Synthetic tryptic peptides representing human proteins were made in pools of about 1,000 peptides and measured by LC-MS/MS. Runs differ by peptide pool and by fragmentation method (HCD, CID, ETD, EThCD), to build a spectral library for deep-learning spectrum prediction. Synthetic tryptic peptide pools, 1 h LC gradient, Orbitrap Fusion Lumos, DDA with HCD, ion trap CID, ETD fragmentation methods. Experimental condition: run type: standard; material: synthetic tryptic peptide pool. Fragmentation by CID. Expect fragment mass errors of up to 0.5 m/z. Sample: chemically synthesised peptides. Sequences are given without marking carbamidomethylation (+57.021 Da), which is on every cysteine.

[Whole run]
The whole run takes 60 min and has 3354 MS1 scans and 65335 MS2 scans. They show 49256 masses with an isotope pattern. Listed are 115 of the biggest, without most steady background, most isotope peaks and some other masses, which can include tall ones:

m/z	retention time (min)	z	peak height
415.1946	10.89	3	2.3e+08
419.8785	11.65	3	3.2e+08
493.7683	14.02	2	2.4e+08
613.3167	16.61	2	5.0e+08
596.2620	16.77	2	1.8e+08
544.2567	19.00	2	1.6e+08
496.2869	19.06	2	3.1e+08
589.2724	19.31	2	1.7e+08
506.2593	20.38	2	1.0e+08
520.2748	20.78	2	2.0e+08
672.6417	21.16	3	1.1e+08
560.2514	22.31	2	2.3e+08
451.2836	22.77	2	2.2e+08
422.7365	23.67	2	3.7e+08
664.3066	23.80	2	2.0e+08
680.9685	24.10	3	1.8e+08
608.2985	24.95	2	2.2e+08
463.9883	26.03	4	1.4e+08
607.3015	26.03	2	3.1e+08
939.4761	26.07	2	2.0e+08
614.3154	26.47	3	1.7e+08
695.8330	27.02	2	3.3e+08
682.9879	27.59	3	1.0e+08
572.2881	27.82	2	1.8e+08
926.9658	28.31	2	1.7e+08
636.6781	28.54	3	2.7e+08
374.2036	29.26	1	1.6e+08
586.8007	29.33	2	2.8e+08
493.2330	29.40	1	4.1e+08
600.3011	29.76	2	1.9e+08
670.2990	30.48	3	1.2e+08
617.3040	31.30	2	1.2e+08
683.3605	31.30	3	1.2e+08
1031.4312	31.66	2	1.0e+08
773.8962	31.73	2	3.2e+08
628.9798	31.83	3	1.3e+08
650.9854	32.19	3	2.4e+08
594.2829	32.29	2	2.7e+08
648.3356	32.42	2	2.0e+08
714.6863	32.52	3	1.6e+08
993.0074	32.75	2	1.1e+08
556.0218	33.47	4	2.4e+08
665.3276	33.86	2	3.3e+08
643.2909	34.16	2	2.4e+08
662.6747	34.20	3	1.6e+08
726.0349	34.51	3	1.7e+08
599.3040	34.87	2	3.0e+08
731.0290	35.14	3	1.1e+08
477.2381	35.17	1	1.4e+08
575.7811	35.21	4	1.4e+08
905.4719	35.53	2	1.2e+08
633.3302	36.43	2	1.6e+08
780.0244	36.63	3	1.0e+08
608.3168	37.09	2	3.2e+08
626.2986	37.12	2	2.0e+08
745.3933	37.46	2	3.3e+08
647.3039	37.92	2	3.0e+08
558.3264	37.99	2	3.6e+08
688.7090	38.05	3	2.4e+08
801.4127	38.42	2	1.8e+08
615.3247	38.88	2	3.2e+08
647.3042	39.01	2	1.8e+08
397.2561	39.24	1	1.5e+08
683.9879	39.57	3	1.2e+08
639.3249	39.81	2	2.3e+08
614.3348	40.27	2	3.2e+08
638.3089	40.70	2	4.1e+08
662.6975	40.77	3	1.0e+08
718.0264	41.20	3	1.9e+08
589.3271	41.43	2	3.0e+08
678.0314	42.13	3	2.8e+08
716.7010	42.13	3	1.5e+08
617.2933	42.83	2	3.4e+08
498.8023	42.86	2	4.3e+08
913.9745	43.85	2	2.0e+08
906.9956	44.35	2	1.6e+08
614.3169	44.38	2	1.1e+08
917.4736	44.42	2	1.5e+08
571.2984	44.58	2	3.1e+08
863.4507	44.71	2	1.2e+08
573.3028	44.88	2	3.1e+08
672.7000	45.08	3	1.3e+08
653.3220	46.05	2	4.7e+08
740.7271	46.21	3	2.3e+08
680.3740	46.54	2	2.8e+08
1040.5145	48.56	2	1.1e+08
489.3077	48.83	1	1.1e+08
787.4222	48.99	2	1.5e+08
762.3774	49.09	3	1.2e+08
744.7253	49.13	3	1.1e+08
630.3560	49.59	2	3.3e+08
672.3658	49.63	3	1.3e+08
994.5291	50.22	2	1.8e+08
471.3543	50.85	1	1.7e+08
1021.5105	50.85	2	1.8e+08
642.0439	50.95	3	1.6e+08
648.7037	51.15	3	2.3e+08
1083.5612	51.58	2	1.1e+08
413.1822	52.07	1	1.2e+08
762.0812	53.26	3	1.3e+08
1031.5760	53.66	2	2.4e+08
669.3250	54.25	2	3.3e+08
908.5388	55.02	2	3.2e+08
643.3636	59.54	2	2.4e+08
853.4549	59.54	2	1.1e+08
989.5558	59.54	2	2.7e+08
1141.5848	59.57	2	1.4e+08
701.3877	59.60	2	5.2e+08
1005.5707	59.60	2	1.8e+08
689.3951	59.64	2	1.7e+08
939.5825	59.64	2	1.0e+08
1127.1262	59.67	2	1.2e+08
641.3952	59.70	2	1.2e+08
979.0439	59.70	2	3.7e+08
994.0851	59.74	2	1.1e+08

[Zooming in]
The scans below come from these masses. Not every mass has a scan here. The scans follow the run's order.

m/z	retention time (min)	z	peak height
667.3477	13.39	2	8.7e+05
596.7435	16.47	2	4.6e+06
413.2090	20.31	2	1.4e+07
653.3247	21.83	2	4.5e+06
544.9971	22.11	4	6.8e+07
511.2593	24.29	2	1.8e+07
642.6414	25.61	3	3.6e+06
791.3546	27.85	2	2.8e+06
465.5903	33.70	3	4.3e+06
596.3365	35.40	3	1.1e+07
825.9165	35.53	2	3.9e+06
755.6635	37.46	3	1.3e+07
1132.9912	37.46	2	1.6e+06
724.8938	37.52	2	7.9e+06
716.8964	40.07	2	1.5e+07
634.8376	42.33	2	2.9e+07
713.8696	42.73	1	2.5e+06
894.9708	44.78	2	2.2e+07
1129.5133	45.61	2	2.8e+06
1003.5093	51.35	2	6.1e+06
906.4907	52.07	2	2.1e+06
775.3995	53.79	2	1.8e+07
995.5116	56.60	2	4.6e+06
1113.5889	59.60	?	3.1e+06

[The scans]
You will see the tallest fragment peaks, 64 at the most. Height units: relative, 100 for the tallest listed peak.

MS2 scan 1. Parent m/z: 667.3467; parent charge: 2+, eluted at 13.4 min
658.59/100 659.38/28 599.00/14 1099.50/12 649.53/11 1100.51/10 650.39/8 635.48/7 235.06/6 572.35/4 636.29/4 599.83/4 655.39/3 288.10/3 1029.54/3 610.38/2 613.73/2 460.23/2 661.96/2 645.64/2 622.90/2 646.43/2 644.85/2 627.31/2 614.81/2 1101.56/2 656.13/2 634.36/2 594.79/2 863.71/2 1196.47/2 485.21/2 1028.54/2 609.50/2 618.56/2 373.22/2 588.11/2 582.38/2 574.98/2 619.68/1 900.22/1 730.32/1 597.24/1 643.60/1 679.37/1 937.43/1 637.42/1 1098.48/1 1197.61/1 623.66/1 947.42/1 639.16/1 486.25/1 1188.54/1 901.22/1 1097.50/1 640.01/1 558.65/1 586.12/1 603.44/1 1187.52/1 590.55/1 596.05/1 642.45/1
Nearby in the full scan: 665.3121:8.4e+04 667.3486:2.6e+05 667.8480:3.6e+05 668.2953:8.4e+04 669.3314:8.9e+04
Peak labels: b2 235.06; b3-H2O 288.10; y4 460.23; y11^2 599.00; parent-H2O^2 658.59; y10 1099.50; y10+i 1100.51
Proposed sequence: HPAQAQLQSPEK [99%]

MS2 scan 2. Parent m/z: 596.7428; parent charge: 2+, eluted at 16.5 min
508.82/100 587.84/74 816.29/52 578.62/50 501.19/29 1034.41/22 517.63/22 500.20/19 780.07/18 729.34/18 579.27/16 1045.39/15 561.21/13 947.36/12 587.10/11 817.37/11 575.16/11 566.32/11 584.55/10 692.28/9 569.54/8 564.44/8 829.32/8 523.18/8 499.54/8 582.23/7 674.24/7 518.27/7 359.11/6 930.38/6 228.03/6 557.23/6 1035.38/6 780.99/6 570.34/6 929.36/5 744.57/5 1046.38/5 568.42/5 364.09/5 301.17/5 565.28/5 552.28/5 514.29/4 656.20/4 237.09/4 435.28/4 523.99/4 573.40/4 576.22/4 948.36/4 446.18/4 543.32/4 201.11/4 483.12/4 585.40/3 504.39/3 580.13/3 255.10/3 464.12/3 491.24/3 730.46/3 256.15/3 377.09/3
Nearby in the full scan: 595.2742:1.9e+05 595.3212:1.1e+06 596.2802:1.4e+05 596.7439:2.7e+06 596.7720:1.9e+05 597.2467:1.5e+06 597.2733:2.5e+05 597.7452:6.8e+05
Peak labels: b3-H2O 228.03; b4-H2O 359.11; y3 364.09; b4 377.09; b5-H2O 446.18; b5 464.12; y4-H2O 483.12; y4 501.19; y9-H2O^2 508.82; y9^2 517.63; y10^2 561.21; b6-H2O 575.16; b6-H2O+i 576.22; y5-H2O 582.23; parent-H2O^2 587.84; b7-H2O 674.24; b7 692.28; y6 729.34; y6+i 730.46; y7 816.29; y7+i 817.37; b8 829.32; y8-H2O 929.36; b9 930.38; y8 947.36; y8+i 948.36; y9 1034.41; y9+i 1035.38; b10 1045.39; b10+i 1046.38
Proposed sequence: ASSMSEVHTDE [99%]

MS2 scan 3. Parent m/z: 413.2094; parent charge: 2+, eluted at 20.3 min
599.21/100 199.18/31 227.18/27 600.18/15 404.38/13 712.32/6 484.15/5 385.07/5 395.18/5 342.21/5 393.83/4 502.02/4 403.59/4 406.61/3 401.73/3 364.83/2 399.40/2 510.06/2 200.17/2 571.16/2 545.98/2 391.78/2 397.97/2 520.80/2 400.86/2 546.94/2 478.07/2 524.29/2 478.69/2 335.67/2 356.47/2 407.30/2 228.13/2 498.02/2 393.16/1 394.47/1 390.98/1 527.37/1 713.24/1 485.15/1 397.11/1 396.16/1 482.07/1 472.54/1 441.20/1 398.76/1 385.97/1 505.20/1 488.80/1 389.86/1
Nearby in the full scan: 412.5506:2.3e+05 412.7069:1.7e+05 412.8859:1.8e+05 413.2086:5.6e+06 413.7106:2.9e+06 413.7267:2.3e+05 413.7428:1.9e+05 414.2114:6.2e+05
Peak labels: a2 199.18; b2 227.18; b3 342.21; y3 385.07; y3+i 385.97; parent-H2O^2 404.38; y4 484.15; y4+i 485.15; y5 599.21; y5+i 600.18; y6 712.32; y6+i 713.24
Proposed sequence: IIDVNDH [99%]

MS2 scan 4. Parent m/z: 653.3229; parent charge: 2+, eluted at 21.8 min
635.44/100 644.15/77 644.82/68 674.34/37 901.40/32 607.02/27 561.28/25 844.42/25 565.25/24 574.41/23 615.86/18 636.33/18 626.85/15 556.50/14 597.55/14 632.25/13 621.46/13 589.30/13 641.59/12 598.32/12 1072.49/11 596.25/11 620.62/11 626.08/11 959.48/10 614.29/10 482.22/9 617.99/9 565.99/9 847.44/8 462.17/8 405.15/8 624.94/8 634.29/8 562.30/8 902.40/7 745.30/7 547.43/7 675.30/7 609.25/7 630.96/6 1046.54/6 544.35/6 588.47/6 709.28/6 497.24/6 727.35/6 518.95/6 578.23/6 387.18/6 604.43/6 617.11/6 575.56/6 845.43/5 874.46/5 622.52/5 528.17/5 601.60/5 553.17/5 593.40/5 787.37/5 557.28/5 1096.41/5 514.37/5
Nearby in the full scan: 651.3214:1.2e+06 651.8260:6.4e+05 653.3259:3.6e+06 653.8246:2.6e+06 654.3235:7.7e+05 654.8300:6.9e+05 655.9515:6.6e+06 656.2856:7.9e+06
Peak labels: y5-H2O 387.18; y5 405.15; b5 462.17; y6 561.28; y6+i 562.30; b12^2 or y12-H2O^2 565.25; y12^2 574.41; b7-H2O 614.29; b13^2 615.86; y13^2 617.99; b7 632.25; parent-H2O^2 644.15; y7 674.34; y7+i 675.30; b8-H2O 727.35; b8 745.30; y8 787.37; y9 844.42; y9+i 845.43; b9 901.40; b9+i 902.40; y10 959.48; y11 1046.54; b11 1072.49
Proposed sequence: ASTSDGILRGNGTG [99%]

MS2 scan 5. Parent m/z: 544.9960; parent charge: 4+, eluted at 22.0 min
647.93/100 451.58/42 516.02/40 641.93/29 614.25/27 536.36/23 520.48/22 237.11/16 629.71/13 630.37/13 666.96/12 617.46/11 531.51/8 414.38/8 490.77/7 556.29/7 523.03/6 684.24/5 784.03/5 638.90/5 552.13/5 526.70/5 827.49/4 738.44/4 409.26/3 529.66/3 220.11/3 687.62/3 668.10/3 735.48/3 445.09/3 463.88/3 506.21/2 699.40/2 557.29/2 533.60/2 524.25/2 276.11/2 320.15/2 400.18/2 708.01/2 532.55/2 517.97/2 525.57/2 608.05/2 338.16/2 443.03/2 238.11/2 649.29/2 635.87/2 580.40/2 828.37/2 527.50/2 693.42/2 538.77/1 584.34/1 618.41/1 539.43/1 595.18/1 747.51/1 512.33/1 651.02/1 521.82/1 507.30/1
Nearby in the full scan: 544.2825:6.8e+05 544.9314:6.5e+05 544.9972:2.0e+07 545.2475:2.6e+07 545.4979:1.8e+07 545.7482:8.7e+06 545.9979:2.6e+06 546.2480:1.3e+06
Peak labels: b2 237.11; b3-H2O 320.15; y3 409.26; y7^2 451.58; b5-H2O 506.21; y4 556.29; y4+i 557.29; y16^3 614.25; y10^2 617.46; b12-H2O^2 629.71; b12^2 638.90; y17^3 647.93; y11^2 666.96; y5 684.24; y12^2 735.48; y13^2 784.03
Proposed sequence: VHTGESPHVCGDCGKFFSR [99%]

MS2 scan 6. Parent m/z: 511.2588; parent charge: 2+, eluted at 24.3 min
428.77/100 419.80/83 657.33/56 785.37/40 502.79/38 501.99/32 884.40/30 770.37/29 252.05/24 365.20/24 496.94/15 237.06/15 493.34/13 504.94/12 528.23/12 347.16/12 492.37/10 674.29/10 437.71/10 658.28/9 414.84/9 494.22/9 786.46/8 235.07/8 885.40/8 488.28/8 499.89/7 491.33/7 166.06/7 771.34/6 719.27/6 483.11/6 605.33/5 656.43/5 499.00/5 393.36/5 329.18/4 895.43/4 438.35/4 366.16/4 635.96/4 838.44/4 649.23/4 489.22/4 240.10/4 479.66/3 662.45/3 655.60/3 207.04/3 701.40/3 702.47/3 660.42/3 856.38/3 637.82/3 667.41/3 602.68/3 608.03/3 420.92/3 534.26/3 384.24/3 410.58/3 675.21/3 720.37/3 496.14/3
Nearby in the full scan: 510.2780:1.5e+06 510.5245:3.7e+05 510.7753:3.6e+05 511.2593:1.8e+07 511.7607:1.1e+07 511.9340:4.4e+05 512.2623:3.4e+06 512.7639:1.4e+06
Peak labels: y1 166.06; b2-NH3 235.07; y2 237.06; b2 252.05; b3-H2O or y3-H2O 347.16; y3 or b3 365.20; b7^2 428.77; y4 494.22; parent-H2O^2 501.99; b4 528.23; y5 657.33; y5+i 658.28; y6 770.37; y6+i 771.34; b6 785.37; b6+i 786.46; b7-H2O 838.44; b7 856.38; y7 884.40; y7+i 885.40
Proposed sequence: HNIYEKAF [99%]

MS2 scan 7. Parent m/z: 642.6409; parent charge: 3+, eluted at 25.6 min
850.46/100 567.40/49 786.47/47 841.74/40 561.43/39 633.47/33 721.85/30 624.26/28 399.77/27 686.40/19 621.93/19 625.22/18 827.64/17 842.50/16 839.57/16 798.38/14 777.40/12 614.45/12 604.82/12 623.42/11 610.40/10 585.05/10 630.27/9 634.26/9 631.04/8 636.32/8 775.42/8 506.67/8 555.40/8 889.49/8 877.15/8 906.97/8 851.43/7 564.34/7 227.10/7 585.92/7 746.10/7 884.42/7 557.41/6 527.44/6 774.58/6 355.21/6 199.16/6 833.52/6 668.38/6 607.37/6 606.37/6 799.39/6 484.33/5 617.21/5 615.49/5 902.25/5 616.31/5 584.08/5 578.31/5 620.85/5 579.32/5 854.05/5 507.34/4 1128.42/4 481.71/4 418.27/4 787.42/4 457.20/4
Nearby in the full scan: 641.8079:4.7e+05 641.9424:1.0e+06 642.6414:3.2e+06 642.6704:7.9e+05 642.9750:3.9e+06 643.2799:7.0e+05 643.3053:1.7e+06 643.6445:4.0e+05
Peak labels: a2 199.16; b2 227.10; b3 355.21; y8^2 399.77; y9^2 457.20; b4 484.33; y10^2 506.67; y11^2 564.34; y16^3 567.40; y12^2 621.93; y13^2 686.40; y14^2 721.85; y15-H2O^2 777.40; y15^2 786.47; y8 798.38; y16^2 850.46; y17^2 906.97; b10 1128.42
Proposed sequence: LLQEAEDDVDPGHSSSVK [99%]

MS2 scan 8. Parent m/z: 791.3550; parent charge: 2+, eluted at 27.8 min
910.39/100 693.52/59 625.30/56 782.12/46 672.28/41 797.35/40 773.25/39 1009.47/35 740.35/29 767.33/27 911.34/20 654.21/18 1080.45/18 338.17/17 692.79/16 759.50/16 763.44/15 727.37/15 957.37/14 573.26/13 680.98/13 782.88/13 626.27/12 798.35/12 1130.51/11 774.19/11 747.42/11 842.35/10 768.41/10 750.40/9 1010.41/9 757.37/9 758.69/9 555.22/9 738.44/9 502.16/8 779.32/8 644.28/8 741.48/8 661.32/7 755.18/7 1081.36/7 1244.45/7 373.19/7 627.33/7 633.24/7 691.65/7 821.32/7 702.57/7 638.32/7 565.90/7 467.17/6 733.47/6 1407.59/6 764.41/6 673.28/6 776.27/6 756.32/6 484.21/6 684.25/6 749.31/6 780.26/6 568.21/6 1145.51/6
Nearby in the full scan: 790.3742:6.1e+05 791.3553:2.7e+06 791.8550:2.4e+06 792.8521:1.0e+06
Peak labels: y2 338.17; b3 373.19; y3 467.17; b4-H2O 484.21; b4 502.16; b5-H2O 555.22; y4 568.21; b5 573.26; y5 625.30; y5+i 626.27; a6 644.28; b6-H2O 654.21; b6 672.28; b6+i 673.28; y6 740.35; y6+i 741.48; a7 757.37; b7-H2O 767.33; b7-H2O+i 768.41; y7-H2O 779.32; parent-H2O^2 782.12; y7 797.35; y7+i 798.35; b8 842.35; y8 910.39; y8+i 911.34; b9 957.37; y9 1009.47; y9+i 1010.41; y10 1080.45; y10+i 1081.36; b12 1244.45; b13 1407.59
Proposed sequence: EDQEAVLGDGTEYR [99%]

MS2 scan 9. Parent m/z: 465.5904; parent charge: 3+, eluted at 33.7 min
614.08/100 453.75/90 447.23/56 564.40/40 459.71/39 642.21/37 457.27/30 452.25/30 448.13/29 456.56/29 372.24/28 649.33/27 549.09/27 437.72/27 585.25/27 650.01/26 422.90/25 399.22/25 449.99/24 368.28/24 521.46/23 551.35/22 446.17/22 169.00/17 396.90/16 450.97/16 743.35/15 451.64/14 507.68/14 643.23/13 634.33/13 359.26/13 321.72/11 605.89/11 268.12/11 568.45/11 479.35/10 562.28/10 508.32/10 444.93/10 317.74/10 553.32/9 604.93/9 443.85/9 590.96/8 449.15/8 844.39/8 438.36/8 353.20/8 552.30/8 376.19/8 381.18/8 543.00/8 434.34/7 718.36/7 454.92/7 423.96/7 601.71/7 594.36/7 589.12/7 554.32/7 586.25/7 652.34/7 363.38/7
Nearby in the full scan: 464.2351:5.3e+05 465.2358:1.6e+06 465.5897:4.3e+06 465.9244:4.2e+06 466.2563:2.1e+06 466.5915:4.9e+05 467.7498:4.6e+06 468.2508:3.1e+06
Peak labels: b2 169.00; b3 268.12; b7-H2O^2 317.74; y5^2 321.72; a4 353.20; b8-H2O^2 368.28; y6^2 372.24; b9-H2O^2 396.90; y3 399.22; y7^2 422.90; b5-H2O 434.34; b5 452.25; parent-H2O^3 459.71; y9^2 507.68; b6 551.35; b6+i 552.30; y10^2 564.40; y4 585.25; y4+i 586.25; y11^2 614.08; b7-H2O 634.33; y5 642.21; y5+i 643.23; y12^2 649.33; b7 652.34; y6 743.35; y7 844.39
Proposed sequence: PAVLAVTTGWSHR [99%]

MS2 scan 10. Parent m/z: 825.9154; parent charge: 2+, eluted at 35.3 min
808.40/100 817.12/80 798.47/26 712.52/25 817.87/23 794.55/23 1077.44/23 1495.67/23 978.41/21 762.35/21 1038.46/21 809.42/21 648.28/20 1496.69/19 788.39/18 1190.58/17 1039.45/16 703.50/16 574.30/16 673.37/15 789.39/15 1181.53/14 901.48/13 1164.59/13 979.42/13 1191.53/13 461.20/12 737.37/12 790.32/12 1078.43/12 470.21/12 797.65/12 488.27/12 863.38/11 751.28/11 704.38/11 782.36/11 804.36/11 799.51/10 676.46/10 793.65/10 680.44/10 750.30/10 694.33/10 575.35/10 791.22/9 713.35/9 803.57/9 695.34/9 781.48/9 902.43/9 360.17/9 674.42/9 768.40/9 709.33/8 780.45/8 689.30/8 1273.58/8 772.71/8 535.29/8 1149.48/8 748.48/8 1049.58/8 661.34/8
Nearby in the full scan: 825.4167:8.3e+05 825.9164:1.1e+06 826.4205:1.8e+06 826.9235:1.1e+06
Peak labels: y3 360.17; y4 461.20; y5 574.30; y6 673.37; y6+i 674.42; y12^2 712.52; b13^2 748.48; b6 750.30; y7 788.39; parent-H2O^2 817.12; b7 863.38; y8 901.48; y8+i 902.43; b8 978.41; b8+i 979.42; y9 1038.46; y9+i 1039.45; a9 1049.58; b9 1077.44; b9+i 1078.43; b10 1190.58; b10+i 1191.53; b11-H2O 1273.58; b13 1495.67; b13+i 1496.69
Proposed sequence: VQEQQHLDVLTGFH [99%]

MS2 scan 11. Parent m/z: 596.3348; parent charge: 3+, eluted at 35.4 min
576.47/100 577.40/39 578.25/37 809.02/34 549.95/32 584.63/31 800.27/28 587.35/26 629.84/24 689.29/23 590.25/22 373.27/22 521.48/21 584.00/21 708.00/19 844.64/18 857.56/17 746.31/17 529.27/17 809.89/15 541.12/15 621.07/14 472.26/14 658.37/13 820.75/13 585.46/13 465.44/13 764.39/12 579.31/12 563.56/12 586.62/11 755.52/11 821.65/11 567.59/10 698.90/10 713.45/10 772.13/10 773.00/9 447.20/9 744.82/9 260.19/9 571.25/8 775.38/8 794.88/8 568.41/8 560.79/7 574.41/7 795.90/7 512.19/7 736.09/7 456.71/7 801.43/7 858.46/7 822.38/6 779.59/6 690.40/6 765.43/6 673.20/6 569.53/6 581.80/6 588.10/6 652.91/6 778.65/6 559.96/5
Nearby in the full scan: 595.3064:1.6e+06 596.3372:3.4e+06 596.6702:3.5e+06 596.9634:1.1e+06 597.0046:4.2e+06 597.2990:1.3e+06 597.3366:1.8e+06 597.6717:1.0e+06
Peak labels: y2 260.19; y3 373.27; b9-H2O^2 456.71; y4 472.26; y10^2 521.48; b5 529.27; y11^2 549.95; y12^2 629.84; b13^2 658.37; b6 689.29; b6+i 690.40; b14^2 708.00; y6 713.45; y14^2 744.82; b7 746.31; b15-H2O^2 755.52; b15^2 764.39; y15^2 809.02; y16^2 844.64; y8 857.56; y8+i 858.46
Proposed sequence: VAKMVCGPSGSQLVLLK [99%]

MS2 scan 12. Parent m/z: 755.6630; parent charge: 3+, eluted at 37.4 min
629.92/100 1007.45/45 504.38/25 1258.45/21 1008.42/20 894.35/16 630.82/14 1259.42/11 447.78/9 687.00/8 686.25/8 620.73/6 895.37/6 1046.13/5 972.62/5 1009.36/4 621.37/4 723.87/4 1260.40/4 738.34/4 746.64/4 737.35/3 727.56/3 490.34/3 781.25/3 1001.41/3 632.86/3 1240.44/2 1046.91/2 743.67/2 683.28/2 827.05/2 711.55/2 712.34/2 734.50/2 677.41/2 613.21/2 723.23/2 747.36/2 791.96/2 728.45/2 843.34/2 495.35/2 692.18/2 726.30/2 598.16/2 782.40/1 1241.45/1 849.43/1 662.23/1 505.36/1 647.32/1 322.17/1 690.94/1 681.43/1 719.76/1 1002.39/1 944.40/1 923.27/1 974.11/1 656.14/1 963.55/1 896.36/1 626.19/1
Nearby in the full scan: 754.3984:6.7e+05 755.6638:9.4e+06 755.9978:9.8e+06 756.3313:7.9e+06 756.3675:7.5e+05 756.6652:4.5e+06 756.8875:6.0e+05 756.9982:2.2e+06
Peak labels: b9^2 447.78; b10^2 504.38; y10-H2O^2 620.73; y10^2 629.92; b12^2 632.86; y11-H2O^2 677.41; y5 683.28; y11^2 686.25; b8 781.25; b8+i 782.40; y14^2 827.05; b9 894.35; b9+i 895.37; b18^2 972.62; y8 1001.41; y8+i 1002.39; b10 1007.45; b10+i 1008.42; b19^2 1046.13; y10-H2O 1240.44; y10-H2O+i 1241.45; y10 1258.45; y10+i 1259.42
Proposed sequence: DSHSGEPALLPCGTCDM[Oxidation]VFR [99%]

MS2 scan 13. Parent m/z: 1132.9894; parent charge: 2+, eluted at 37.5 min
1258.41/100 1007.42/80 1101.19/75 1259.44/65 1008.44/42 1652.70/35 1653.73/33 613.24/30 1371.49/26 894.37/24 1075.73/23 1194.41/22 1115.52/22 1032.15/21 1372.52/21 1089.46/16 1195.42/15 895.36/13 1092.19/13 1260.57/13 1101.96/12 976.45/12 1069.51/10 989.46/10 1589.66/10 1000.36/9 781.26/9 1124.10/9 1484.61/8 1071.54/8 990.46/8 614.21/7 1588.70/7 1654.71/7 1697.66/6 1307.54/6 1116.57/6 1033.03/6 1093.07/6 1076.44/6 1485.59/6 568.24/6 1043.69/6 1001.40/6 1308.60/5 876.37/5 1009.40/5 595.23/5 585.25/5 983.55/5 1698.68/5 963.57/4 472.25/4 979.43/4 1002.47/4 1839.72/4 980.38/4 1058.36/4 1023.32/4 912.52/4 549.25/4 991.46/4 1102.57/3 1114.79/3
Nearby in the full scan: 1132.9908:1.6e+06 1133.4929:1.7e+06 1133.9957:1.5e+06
Same neutral mass as scan 12, in a different charge state and at about the same time. The peaks in common include scan 12's b8, b9, b10, y8 and y10.
Peak labels: y4 568.24; a6 585.25; b6-H2O 595.23; b6 613.24; b6+i 614.21; b8 781.26; b9-H2O 876.37; b9 894.37; b9+i 895.36; a10 979.43; b10-H2O 989.46; b10-H2O+i 990.46; y8 1001.40; y8+i 1002.47; b10 1007.42; b10+i 1008.44; y18^2 1032.15; y19^2 1075.73; a11 1076.44; parent-H2O^2 1124.10; y10 1258.41; y10+i 1259.44; y11 1371.49; y11+i 1372.52; y12 1484.61; y12+i 1485.59; y14 1652.70; y14+i 1653.73; b16 1697.66; b16+i 1698.68
Proposed sequence: DSHSGEPALLPCGTCDM[Oxidation]VFR [90%]

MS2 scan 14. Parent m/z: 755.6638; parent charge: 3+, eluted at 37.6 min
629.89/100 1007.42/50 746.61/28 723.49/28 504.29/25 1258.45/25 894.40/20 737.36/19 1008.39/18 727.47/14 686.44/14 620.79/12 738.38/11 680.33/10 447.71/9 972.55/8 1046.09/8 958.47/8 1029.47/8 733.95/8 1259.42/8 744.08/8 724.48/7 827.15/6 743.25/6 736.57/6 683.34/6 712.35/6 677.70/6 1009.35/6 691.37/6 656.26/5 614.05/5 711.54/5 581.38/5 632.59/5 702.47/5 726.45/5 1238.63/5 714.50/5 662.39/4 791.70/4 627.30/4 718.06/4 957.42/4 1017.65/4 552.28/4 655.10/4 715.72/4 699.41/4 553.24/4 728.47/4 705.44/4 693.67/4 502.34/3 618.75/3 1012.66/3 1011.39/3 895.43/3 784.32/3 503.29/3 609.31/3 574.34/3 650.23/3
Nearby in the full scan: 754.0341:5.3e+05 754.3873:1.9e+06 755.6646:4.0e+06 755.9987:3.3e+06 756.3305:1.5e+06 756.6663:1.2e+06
Same precursor as scan 12 and at about the same time. The peaks in common include that scan's b10, b10^2, b18^2, b19^2, y5, y10, y10^2 and y11^2.
Peak labels: b9^2 447.71; b10^2 504.29; y10-H2O^2 620.79; y10^2 629.89; y5 683.34; y11^2 686.44; b9 894.40; b9+i 895.43; b18^2 972.55; b10 1007.42; b10+i 1008.39; b19^2 1046.09; y10 1258.45; y10+i 1259.42
Proposed sequence: DSHSGEPALLPCGTCDM[Oxidation]VFR [99%]

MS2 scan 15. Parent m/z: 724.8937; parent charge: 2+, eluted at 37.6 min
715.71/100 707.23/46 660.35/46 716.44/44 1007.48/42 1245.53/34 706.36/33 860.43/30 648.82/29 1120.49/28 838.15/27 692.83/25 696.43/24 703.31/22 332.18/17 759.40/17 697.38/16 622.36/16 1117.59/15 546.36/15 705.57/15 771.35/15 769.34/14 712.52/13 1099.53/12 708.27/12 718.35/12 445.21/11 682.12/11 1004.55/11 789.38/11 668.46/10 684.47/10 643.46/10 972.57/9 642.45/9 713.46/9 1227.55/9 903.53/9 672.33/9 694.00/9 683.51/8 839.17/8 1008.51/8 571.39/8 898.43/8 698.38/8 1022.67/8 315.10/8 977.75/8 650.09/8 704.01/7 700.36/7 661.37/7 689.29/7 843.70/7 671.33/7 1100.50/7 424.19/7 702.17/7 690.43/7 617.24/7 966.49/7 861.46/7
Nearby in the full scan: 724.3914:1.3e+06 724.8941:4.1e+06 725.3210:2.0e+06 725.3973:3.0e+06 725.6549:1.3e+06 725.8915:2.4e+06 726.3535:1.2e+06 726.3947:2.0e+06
Peak labels: y3-NH3 315.10; y3 332.18; b5-H2O 424.19; y4 445.21; y5 546.36; y11^2 617.24; y6 660.35; y6+i 661.37; b7-H2O 672.33; y13^2 689.29; parent-H2O^2 715.71; y7 759.40; b8-H2O 771.35; b8 789.38; y8 860.43; y8+i 861.46; b9 903.53; b10 1004.55; y9 1007.48; y9+i 1008.51; b11-H2O 1099.53; b11 1117.59; y10 1120.49; b12-H2O 1227.55; b12 1245.53
Proposed sequence: AGSILM[Oxidation]TVNTLQGK [99%]

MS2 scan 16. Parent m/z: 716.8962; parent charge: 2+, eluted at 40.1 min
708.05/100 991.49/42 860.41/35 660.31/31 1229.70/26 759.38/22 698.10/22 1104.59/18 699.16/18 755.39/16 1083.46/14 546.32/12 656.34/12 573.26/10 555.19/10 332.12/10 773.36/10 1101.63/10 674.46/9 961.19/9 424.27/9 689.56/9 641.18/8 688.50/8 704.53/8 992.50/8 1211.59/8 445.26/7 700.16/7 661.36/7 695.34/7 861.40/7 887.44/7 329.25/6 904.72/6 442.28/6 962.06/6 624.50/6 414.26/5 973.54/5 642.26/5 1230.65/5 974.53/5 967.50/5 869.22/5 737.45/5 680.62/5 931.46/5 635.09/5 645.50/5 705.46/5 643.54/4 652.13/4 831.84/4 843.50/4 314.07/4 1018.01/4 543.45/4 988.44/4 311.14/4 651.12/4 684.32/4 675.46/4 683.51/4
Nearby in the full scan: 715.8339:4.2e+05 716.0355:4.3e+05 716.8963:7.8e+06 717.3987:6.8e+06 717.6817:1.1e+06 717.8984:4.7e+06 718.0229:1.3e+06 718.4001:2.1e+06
Relative to scan 15, this peptide measures about 15.99 Da lighter. Recurring here: scan 15's y3, y4, y5, y6, y7 and y8. Moved by the same mass: that scan's b8 to 773.36, b9 to 887.44, b10 to 988.44, b11 to 1101.63, b12 to 1229.70.
Peak labels: b4-H2O 311.14; y3-H2O 314.07; b4 329.25; y3 332.12; a5 414.26; b5-H2O 424.27; b5 442.28; y4 445.26; y5 546.32; b6-H2O 555.19; b6 573.26; b7-H2O 656.34; y6 660.31; y6+i 661.36; b7 674.46; b7+i 675.46; parent-H2O^2 708.05; b8-H2O 755.39; y7 759.38; b8 773.36; y8-NH3 843.50; y8 860.41; y8+i 861.40; b9 887.44; y9-H2O 973.54; b10 988.44; y9 991.49; y9+i 992.50; b11-H2O 1083.46; b11 1101.63; y10 1104.59; b12-H2O 1211.59; b12 1229.70; b12+i 1230.65
Proposed sequence: AGSILMTVNTLQGK [99%]

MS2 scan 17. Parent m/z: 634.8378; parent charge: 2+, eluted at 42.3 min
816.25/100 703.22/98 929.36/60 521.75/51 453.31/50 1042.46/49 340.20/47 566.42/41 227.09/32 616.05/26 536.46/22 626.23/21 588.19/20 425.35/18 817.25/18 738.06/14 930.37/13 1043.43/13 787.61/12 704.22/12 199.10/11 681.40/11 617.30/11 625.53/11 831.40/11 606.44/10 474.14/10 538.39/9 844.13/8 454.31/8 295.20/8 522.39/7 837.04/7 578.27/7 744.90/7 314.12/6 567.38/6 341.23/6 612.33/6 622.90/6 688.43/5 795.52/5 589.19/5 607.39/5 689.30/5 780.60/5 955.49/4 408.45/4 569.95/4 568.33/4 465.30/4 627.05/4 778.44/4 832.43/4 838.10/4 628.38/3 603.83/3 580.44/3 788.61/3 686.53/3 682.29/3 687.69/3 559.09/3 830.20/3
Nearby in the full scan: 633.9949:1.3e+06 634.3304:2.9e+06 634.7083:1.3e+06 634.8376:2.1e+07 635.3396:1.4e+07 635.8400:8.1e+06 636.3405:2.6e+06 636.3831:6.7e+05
Peak labels: a2 199.10; y2 or b2 227.09; y3 314.12; b3 340.20; a4 425.35; b4 453.31; b4+i 454.31; y8^2 465.30; y4 474.14; y9^2 521.75; a5 538.39; b5 566.42; b5+i 567.38; y10^2 578.27; y5 588.19; y5+i 589.19; b6 681.40; b6+i 682.29; y6 703.22; y6+i 704.22; b7-NH3 778.44; b7 795.52; y7 816.25; y7+i 817.25; y8 929.36; y8+i 930.37; b8 955.49; y9 1042.46; y9+i 1043.43
Proposed sequence: ILLLIDNCSAH [99%]

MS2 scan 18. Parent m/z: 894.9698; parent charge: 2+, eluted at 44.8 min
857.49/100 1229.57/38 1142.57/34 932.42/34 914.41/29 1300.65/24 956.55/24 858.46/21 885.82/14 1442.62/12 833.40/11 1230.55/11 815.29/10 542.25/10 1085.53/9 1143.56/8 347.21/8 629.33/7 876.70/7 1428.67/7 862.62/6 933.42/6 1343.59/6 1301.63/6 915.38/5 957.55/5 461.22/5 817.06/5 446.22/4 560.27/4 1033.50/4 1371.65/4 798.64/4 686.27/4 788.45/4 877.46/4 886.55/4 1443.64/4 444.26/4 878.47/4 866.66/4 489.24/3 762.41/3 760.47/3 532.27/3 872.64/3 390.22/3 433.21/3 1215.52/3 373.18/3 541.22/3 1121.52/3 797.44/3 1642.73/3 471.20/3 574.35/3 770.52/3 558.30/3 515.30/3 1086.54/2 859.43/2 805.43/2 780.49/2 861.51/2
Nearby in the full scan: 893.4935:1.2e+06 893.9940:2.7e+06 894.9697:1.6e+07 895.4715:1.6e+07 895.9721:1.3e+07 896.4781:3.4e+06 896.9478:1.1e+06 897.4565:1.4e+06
Peak labels: y3 347.21; a5 390.22; y4 446.22; a6 461.22; b6-H2O 471.20; b6 489.24; a7 532.27; b7-H2O 542.25; b7 560.27; y5 574.35; b8-H2O 629.33; b9-H2O 686.27; y6 760.47; y15^2 788.45; a10 805.43; b10-H2O 815.29; y16^2 817.06; b10 833.40; y7 857.49; y7+i 858.46; parent-H2O^2 885.82; b11-H2O 914.41; b11-H2O+i 915.38; b11 932.42; b11+i 933.42; y8 956.55; y8+i 957.55; y9 1085.53; y9+i 1086.54; y10 1142.57; y10+i 1143.56; b13 1215.52; y11 1229.57; y11+i 1230.55; y12 1300.65; y12+i 1301.63; b14 1343.59; y13 1371.65; y14 1428.67; b15 1442.62; b15+i 1443.64; b17 1642.73
Proposed sequence: VGGFGAASGEVPWQVSLK [99%]

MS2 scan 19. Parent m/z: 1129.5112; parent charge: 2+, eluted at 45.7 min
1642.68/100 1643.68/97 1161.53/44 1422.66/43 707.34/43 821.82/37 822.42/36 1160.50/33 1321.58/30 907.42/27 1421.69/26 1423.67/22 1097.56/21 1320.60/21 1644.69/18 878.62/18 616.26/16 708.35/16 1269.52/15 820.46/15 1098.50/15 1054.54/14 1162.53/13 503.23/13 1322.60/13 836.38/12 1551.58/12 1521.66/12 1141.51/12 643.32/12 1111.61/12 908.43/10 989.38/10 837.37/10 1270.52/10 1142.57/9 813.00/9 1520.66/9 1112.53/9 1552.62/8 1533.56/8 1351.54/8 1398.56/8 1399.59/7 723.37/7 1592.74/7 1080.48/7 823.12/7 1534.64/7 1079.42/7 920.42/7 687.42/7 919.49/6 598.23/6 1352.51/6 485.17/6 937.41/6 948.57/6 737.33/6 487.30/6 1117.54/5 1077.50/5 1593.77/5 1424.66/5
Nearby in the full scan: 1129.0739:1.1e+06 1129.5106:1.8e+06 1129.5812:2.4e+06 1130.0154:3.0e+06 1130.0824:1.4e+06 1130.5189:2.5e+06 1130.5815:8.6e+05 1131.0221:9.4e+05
Peak labels: b4-H2O 485.17; y4 or b4 503.23; b5-H2O 598.23; b5 616.26; y6 707.34; y6+i 708.35; y14-H2O^2 813.00; y7 820.46; y14^2 821.82; y15^2 878.62; y8 907.42; y8+i 908.43; b8 989.38; y9 1054.54; b9 1117.54; y10 1141.51; y10+i 1142.57; y11 1269.52; y11+i 1270.52; b11 1351.54; b11+i 1352.51; y12 1398.56; y12+i 1399.59; b13-H2O 1533.56; b13 1551.58; b13+i 1552.62; y14 1642.68; y14+i 1643.68
Proposed sequence: EDEEIPFEQSFSIGM[Oxidation]SQIR [90%]

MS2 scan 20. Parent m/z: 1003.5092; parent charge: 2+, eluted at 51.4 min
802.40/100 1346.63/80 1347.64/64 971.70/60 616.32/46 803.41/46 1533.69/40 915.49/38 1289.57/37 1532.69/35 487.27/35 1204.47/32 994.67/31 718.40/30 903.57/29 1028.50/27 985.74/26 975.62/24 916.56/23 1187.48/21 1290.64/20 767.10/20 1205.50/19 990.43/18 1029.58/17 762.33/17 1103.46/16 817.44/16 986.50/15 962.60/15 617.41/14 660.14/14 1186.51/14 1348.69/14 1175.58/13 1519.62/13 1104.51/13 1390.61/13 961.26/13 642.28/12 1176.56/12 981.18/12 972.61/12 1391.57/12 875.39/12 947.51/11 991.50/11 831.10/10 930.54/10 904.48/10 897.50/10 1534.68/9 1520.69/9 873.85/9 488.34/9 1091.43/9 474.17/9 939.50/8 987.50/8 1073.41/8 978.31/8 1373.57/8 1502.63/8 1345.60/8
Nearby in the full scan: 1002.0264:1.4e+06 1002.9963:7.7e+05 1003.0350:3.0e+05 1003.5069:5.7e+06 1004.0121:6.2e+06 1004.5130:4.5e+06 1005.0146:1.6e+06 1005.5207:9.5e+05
Peak labels: b5 474.17; y5 487.27; y5+i 488.34; y6 616.32; y6+i 617.41; b6-H2O 642.28; b6 660.14; y13^2 767.10; y7 802.40; y7+i 803.41; y16^2 903.57; y8 915.49; y8+i 916.56; b9-NH3 961.26; b9 978.31; parent-H2O^2 994.67; y9 1028.50; y9+i 1029.58; b10-H2O 1073.41; b10 1091.43; y10 1175.58; y10+i 1176.56; b11-H2O 1186.51; b11-NH3 1187.48; b11 1204.47; b11+i 1205.50; y11 1289.57; y11+i 1290.64; y12 1346.63; y12+i 1347.64; b12-NH3 1373.57; b12 1390.61; b12+i 1391.57; b13-NH3 1502.63; b13 1519.62; b13+i 1520.69; y13 1532.69; y13+i 1533.69
Proposed sequence: LSGSEWGNM[Oxidation]LLWEGGLIK [99%]

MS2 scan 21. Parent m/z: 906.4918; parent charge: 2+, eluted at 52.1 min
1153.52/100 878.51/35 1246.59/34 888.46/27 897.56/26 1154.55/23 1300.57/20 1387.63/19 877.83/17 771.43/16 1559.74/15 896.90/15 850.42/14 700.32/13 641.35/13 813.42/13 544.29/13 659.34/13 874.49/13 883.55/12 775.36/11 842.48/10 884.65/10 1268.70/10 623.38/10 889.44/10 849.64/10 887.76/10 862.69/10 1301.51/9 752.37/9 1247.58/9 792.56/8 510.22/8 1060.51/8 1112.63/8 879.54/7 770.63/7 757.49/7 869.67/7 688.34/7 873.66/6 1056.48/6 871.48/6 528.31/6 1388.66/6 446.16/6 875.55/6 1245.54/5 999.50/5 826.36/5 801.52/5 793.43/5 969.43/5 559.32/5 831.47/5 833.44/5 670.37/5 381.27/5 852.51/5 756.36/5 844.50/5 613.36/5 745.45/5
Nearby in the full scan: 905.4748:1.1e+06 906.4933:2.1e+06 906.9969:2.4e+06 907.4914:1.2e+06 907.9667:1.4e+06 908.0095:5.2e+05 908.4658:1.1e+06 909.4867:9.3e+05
Peak labels: y4 381.27; y5 544.29; b6-H2O 641.35; b6 659.34; y7 700.32; b7 756.36; y16-H2O^2 792.56; y16^2 801.52; y8 813.42; b8-NH3 826.36; y17^2 850.42; parent-H2O^2 897.56; y10 969.43; b10 999.50; y11 1056.48; b11 1112.63; y12 1153.52; y12+i 1154.55; b13 1268.70; y13 1300.57; y13+i 1301.51; y14 1387.63; y14+i 1388.66; b16 1559.74
Proposed sequence: LPTLSFPSGVIGVYGAPH [99%]

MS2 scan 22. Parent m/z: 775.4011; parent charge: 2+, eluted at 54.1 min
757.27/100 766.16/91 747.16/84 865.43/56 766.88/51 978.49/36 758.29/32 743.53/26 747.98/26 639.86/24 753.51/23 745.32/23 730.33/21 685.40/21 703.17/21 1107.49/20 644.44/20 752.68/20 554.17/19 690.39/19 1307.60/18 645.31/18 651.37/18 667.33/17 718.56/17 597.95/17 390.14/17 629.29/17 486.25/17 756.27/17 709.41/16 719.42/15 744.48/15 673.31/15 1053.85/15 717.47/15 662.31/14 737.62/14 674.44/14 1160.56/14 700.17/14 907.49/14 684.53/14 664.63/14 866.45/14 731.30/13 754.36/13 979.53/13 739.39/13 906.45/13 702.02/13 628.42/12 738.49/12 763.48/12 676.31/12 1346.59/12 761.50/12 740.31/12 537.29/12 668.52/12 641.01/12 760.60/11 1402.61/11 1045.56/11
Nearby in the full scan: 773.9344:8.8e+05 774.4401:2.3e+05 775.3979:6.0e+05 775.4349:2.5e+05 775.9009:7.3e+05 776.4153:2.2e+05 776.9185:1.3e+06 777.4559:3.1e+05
Peak labels: y3 390.14; y4 537.29; y5 651.37; b6-H2O 667.33; b6 685.40; y7 865.43; y7+i 866.45; y8 978.49; y8+i 979.53; y9 1107.49; b10 1160.56; y11 1307.60; b11 1346.59
Proposed sequence: EISLEIVDNFWGK [99%]

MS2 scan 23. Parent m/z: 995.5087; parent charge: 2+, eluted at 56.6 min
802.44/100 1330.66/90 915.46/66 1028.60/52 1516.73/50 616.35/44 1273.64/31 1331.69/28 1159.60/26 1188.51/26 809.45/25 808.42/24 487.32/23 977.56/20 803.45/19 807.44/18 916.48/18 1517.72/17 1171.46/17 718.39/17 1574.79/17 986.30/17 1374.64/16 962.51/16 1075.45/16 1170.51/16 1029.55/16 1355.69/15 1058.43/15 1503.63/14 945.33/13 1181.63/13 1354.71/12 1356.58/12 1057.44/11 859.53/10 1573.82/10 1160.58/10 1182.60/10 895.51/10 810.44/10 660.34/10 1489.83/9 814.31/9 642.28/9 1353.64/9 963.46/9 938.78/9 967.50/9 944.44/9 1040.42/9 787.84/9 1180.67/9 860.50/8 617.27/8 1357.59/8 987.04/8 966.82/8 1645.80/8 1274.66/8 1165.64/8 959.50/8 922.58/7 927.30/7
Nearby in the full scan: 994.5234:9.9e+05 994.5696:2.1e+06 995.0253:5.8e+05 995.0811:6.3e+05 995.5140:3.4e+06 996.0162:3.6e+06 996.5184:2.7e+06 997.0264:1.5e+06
Relative to scan 20, the neutral mass is about 16.00 Da lighter. Recurring here: that scan's b6, y5, y6, y7, y8 and y9. Shifted by that mass: scan 20's b9 to 962.51, b10 to 1075.45, b11 to 1188.51, b12 to 1374.64, b13 to 1503.63.
Peak labels: y5 487.32; y6 616.35; y6+i 617.27; b6-H2O 642.28; b6 660.34; y7 802.44; y7+i 803.45; b8-NH3 814.31; y16^2 895.51; y8 915.46; y8+i 916.48; b9-H2O 944.44; b9-NH3 945.33; b9 962.51; b9+i 963.46; y9 1028.60; y9+i 1029.55; b10-H2O 1057.44; b10-NH3 1058.43; b10 1075.45; y10 1159.60; y10+i 1160.58; b11-H2O 1170.51; b11-NH3 1171.46; b11 1188.51; y11 1273.64; y11+i 1274.66; y12 1330.66; y12+i 1331.69; b12 1374.64; b13 1503.63; y13 1516.73; y13+i 1517.72; y14 1645.80
Proposed sequence: LSGSEWGNMLLWEGGLIK [99%]

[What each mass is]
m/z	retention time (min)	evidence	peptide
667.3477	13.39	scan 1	HPAQAQLQSPEK
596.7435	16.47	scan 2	ASSMSEVHTDE
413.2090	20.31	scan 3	IIDVNDH
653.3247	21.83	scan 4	ASTSDGILRGNGTG
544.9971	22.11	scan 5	VHTGESPHVCGDCGKFFSR
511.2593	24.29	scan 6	HNIYEKAF
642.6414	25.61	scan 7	LLQEAEDDVDPGHSSSVK
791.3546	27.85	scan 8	EDQEAVLGDGTEYR
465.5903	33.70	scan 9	PAVLAVTTGWSHR
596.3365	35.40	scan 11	VAKMVCGPSGSQLVLLK
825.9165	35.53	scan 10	VQEQQHLDVLTGFH
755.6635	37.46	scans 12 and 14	DSHSGEPALLPCGTCDM[Oxidation]VFR
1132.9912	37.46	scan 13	DSHSGEPALLPCGTCDM[Oxidation]VFR
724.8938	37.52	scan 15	AGSILM[Oxidation]TVNTLQGK
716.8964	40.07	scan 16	AGSILMTVNTLQGK
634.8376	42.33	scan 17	ILLLIDNCSAH
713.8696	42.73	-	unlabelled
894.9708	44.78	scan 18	VGGFGAASGEVPWQVSLK
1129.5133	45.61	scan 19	EDEEIPFEQSFSIGM[Oxidation]SQIR
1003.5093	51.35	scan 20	LSGSEWGNM[Oxidation]LLWEGGLIK
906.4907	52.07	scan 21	LPTLSFPSGVIGVYGAPH
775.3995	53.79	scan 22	EISLEIVDNFWGK
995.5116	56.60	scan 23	LSGSEWGNMLLWEGGLIK
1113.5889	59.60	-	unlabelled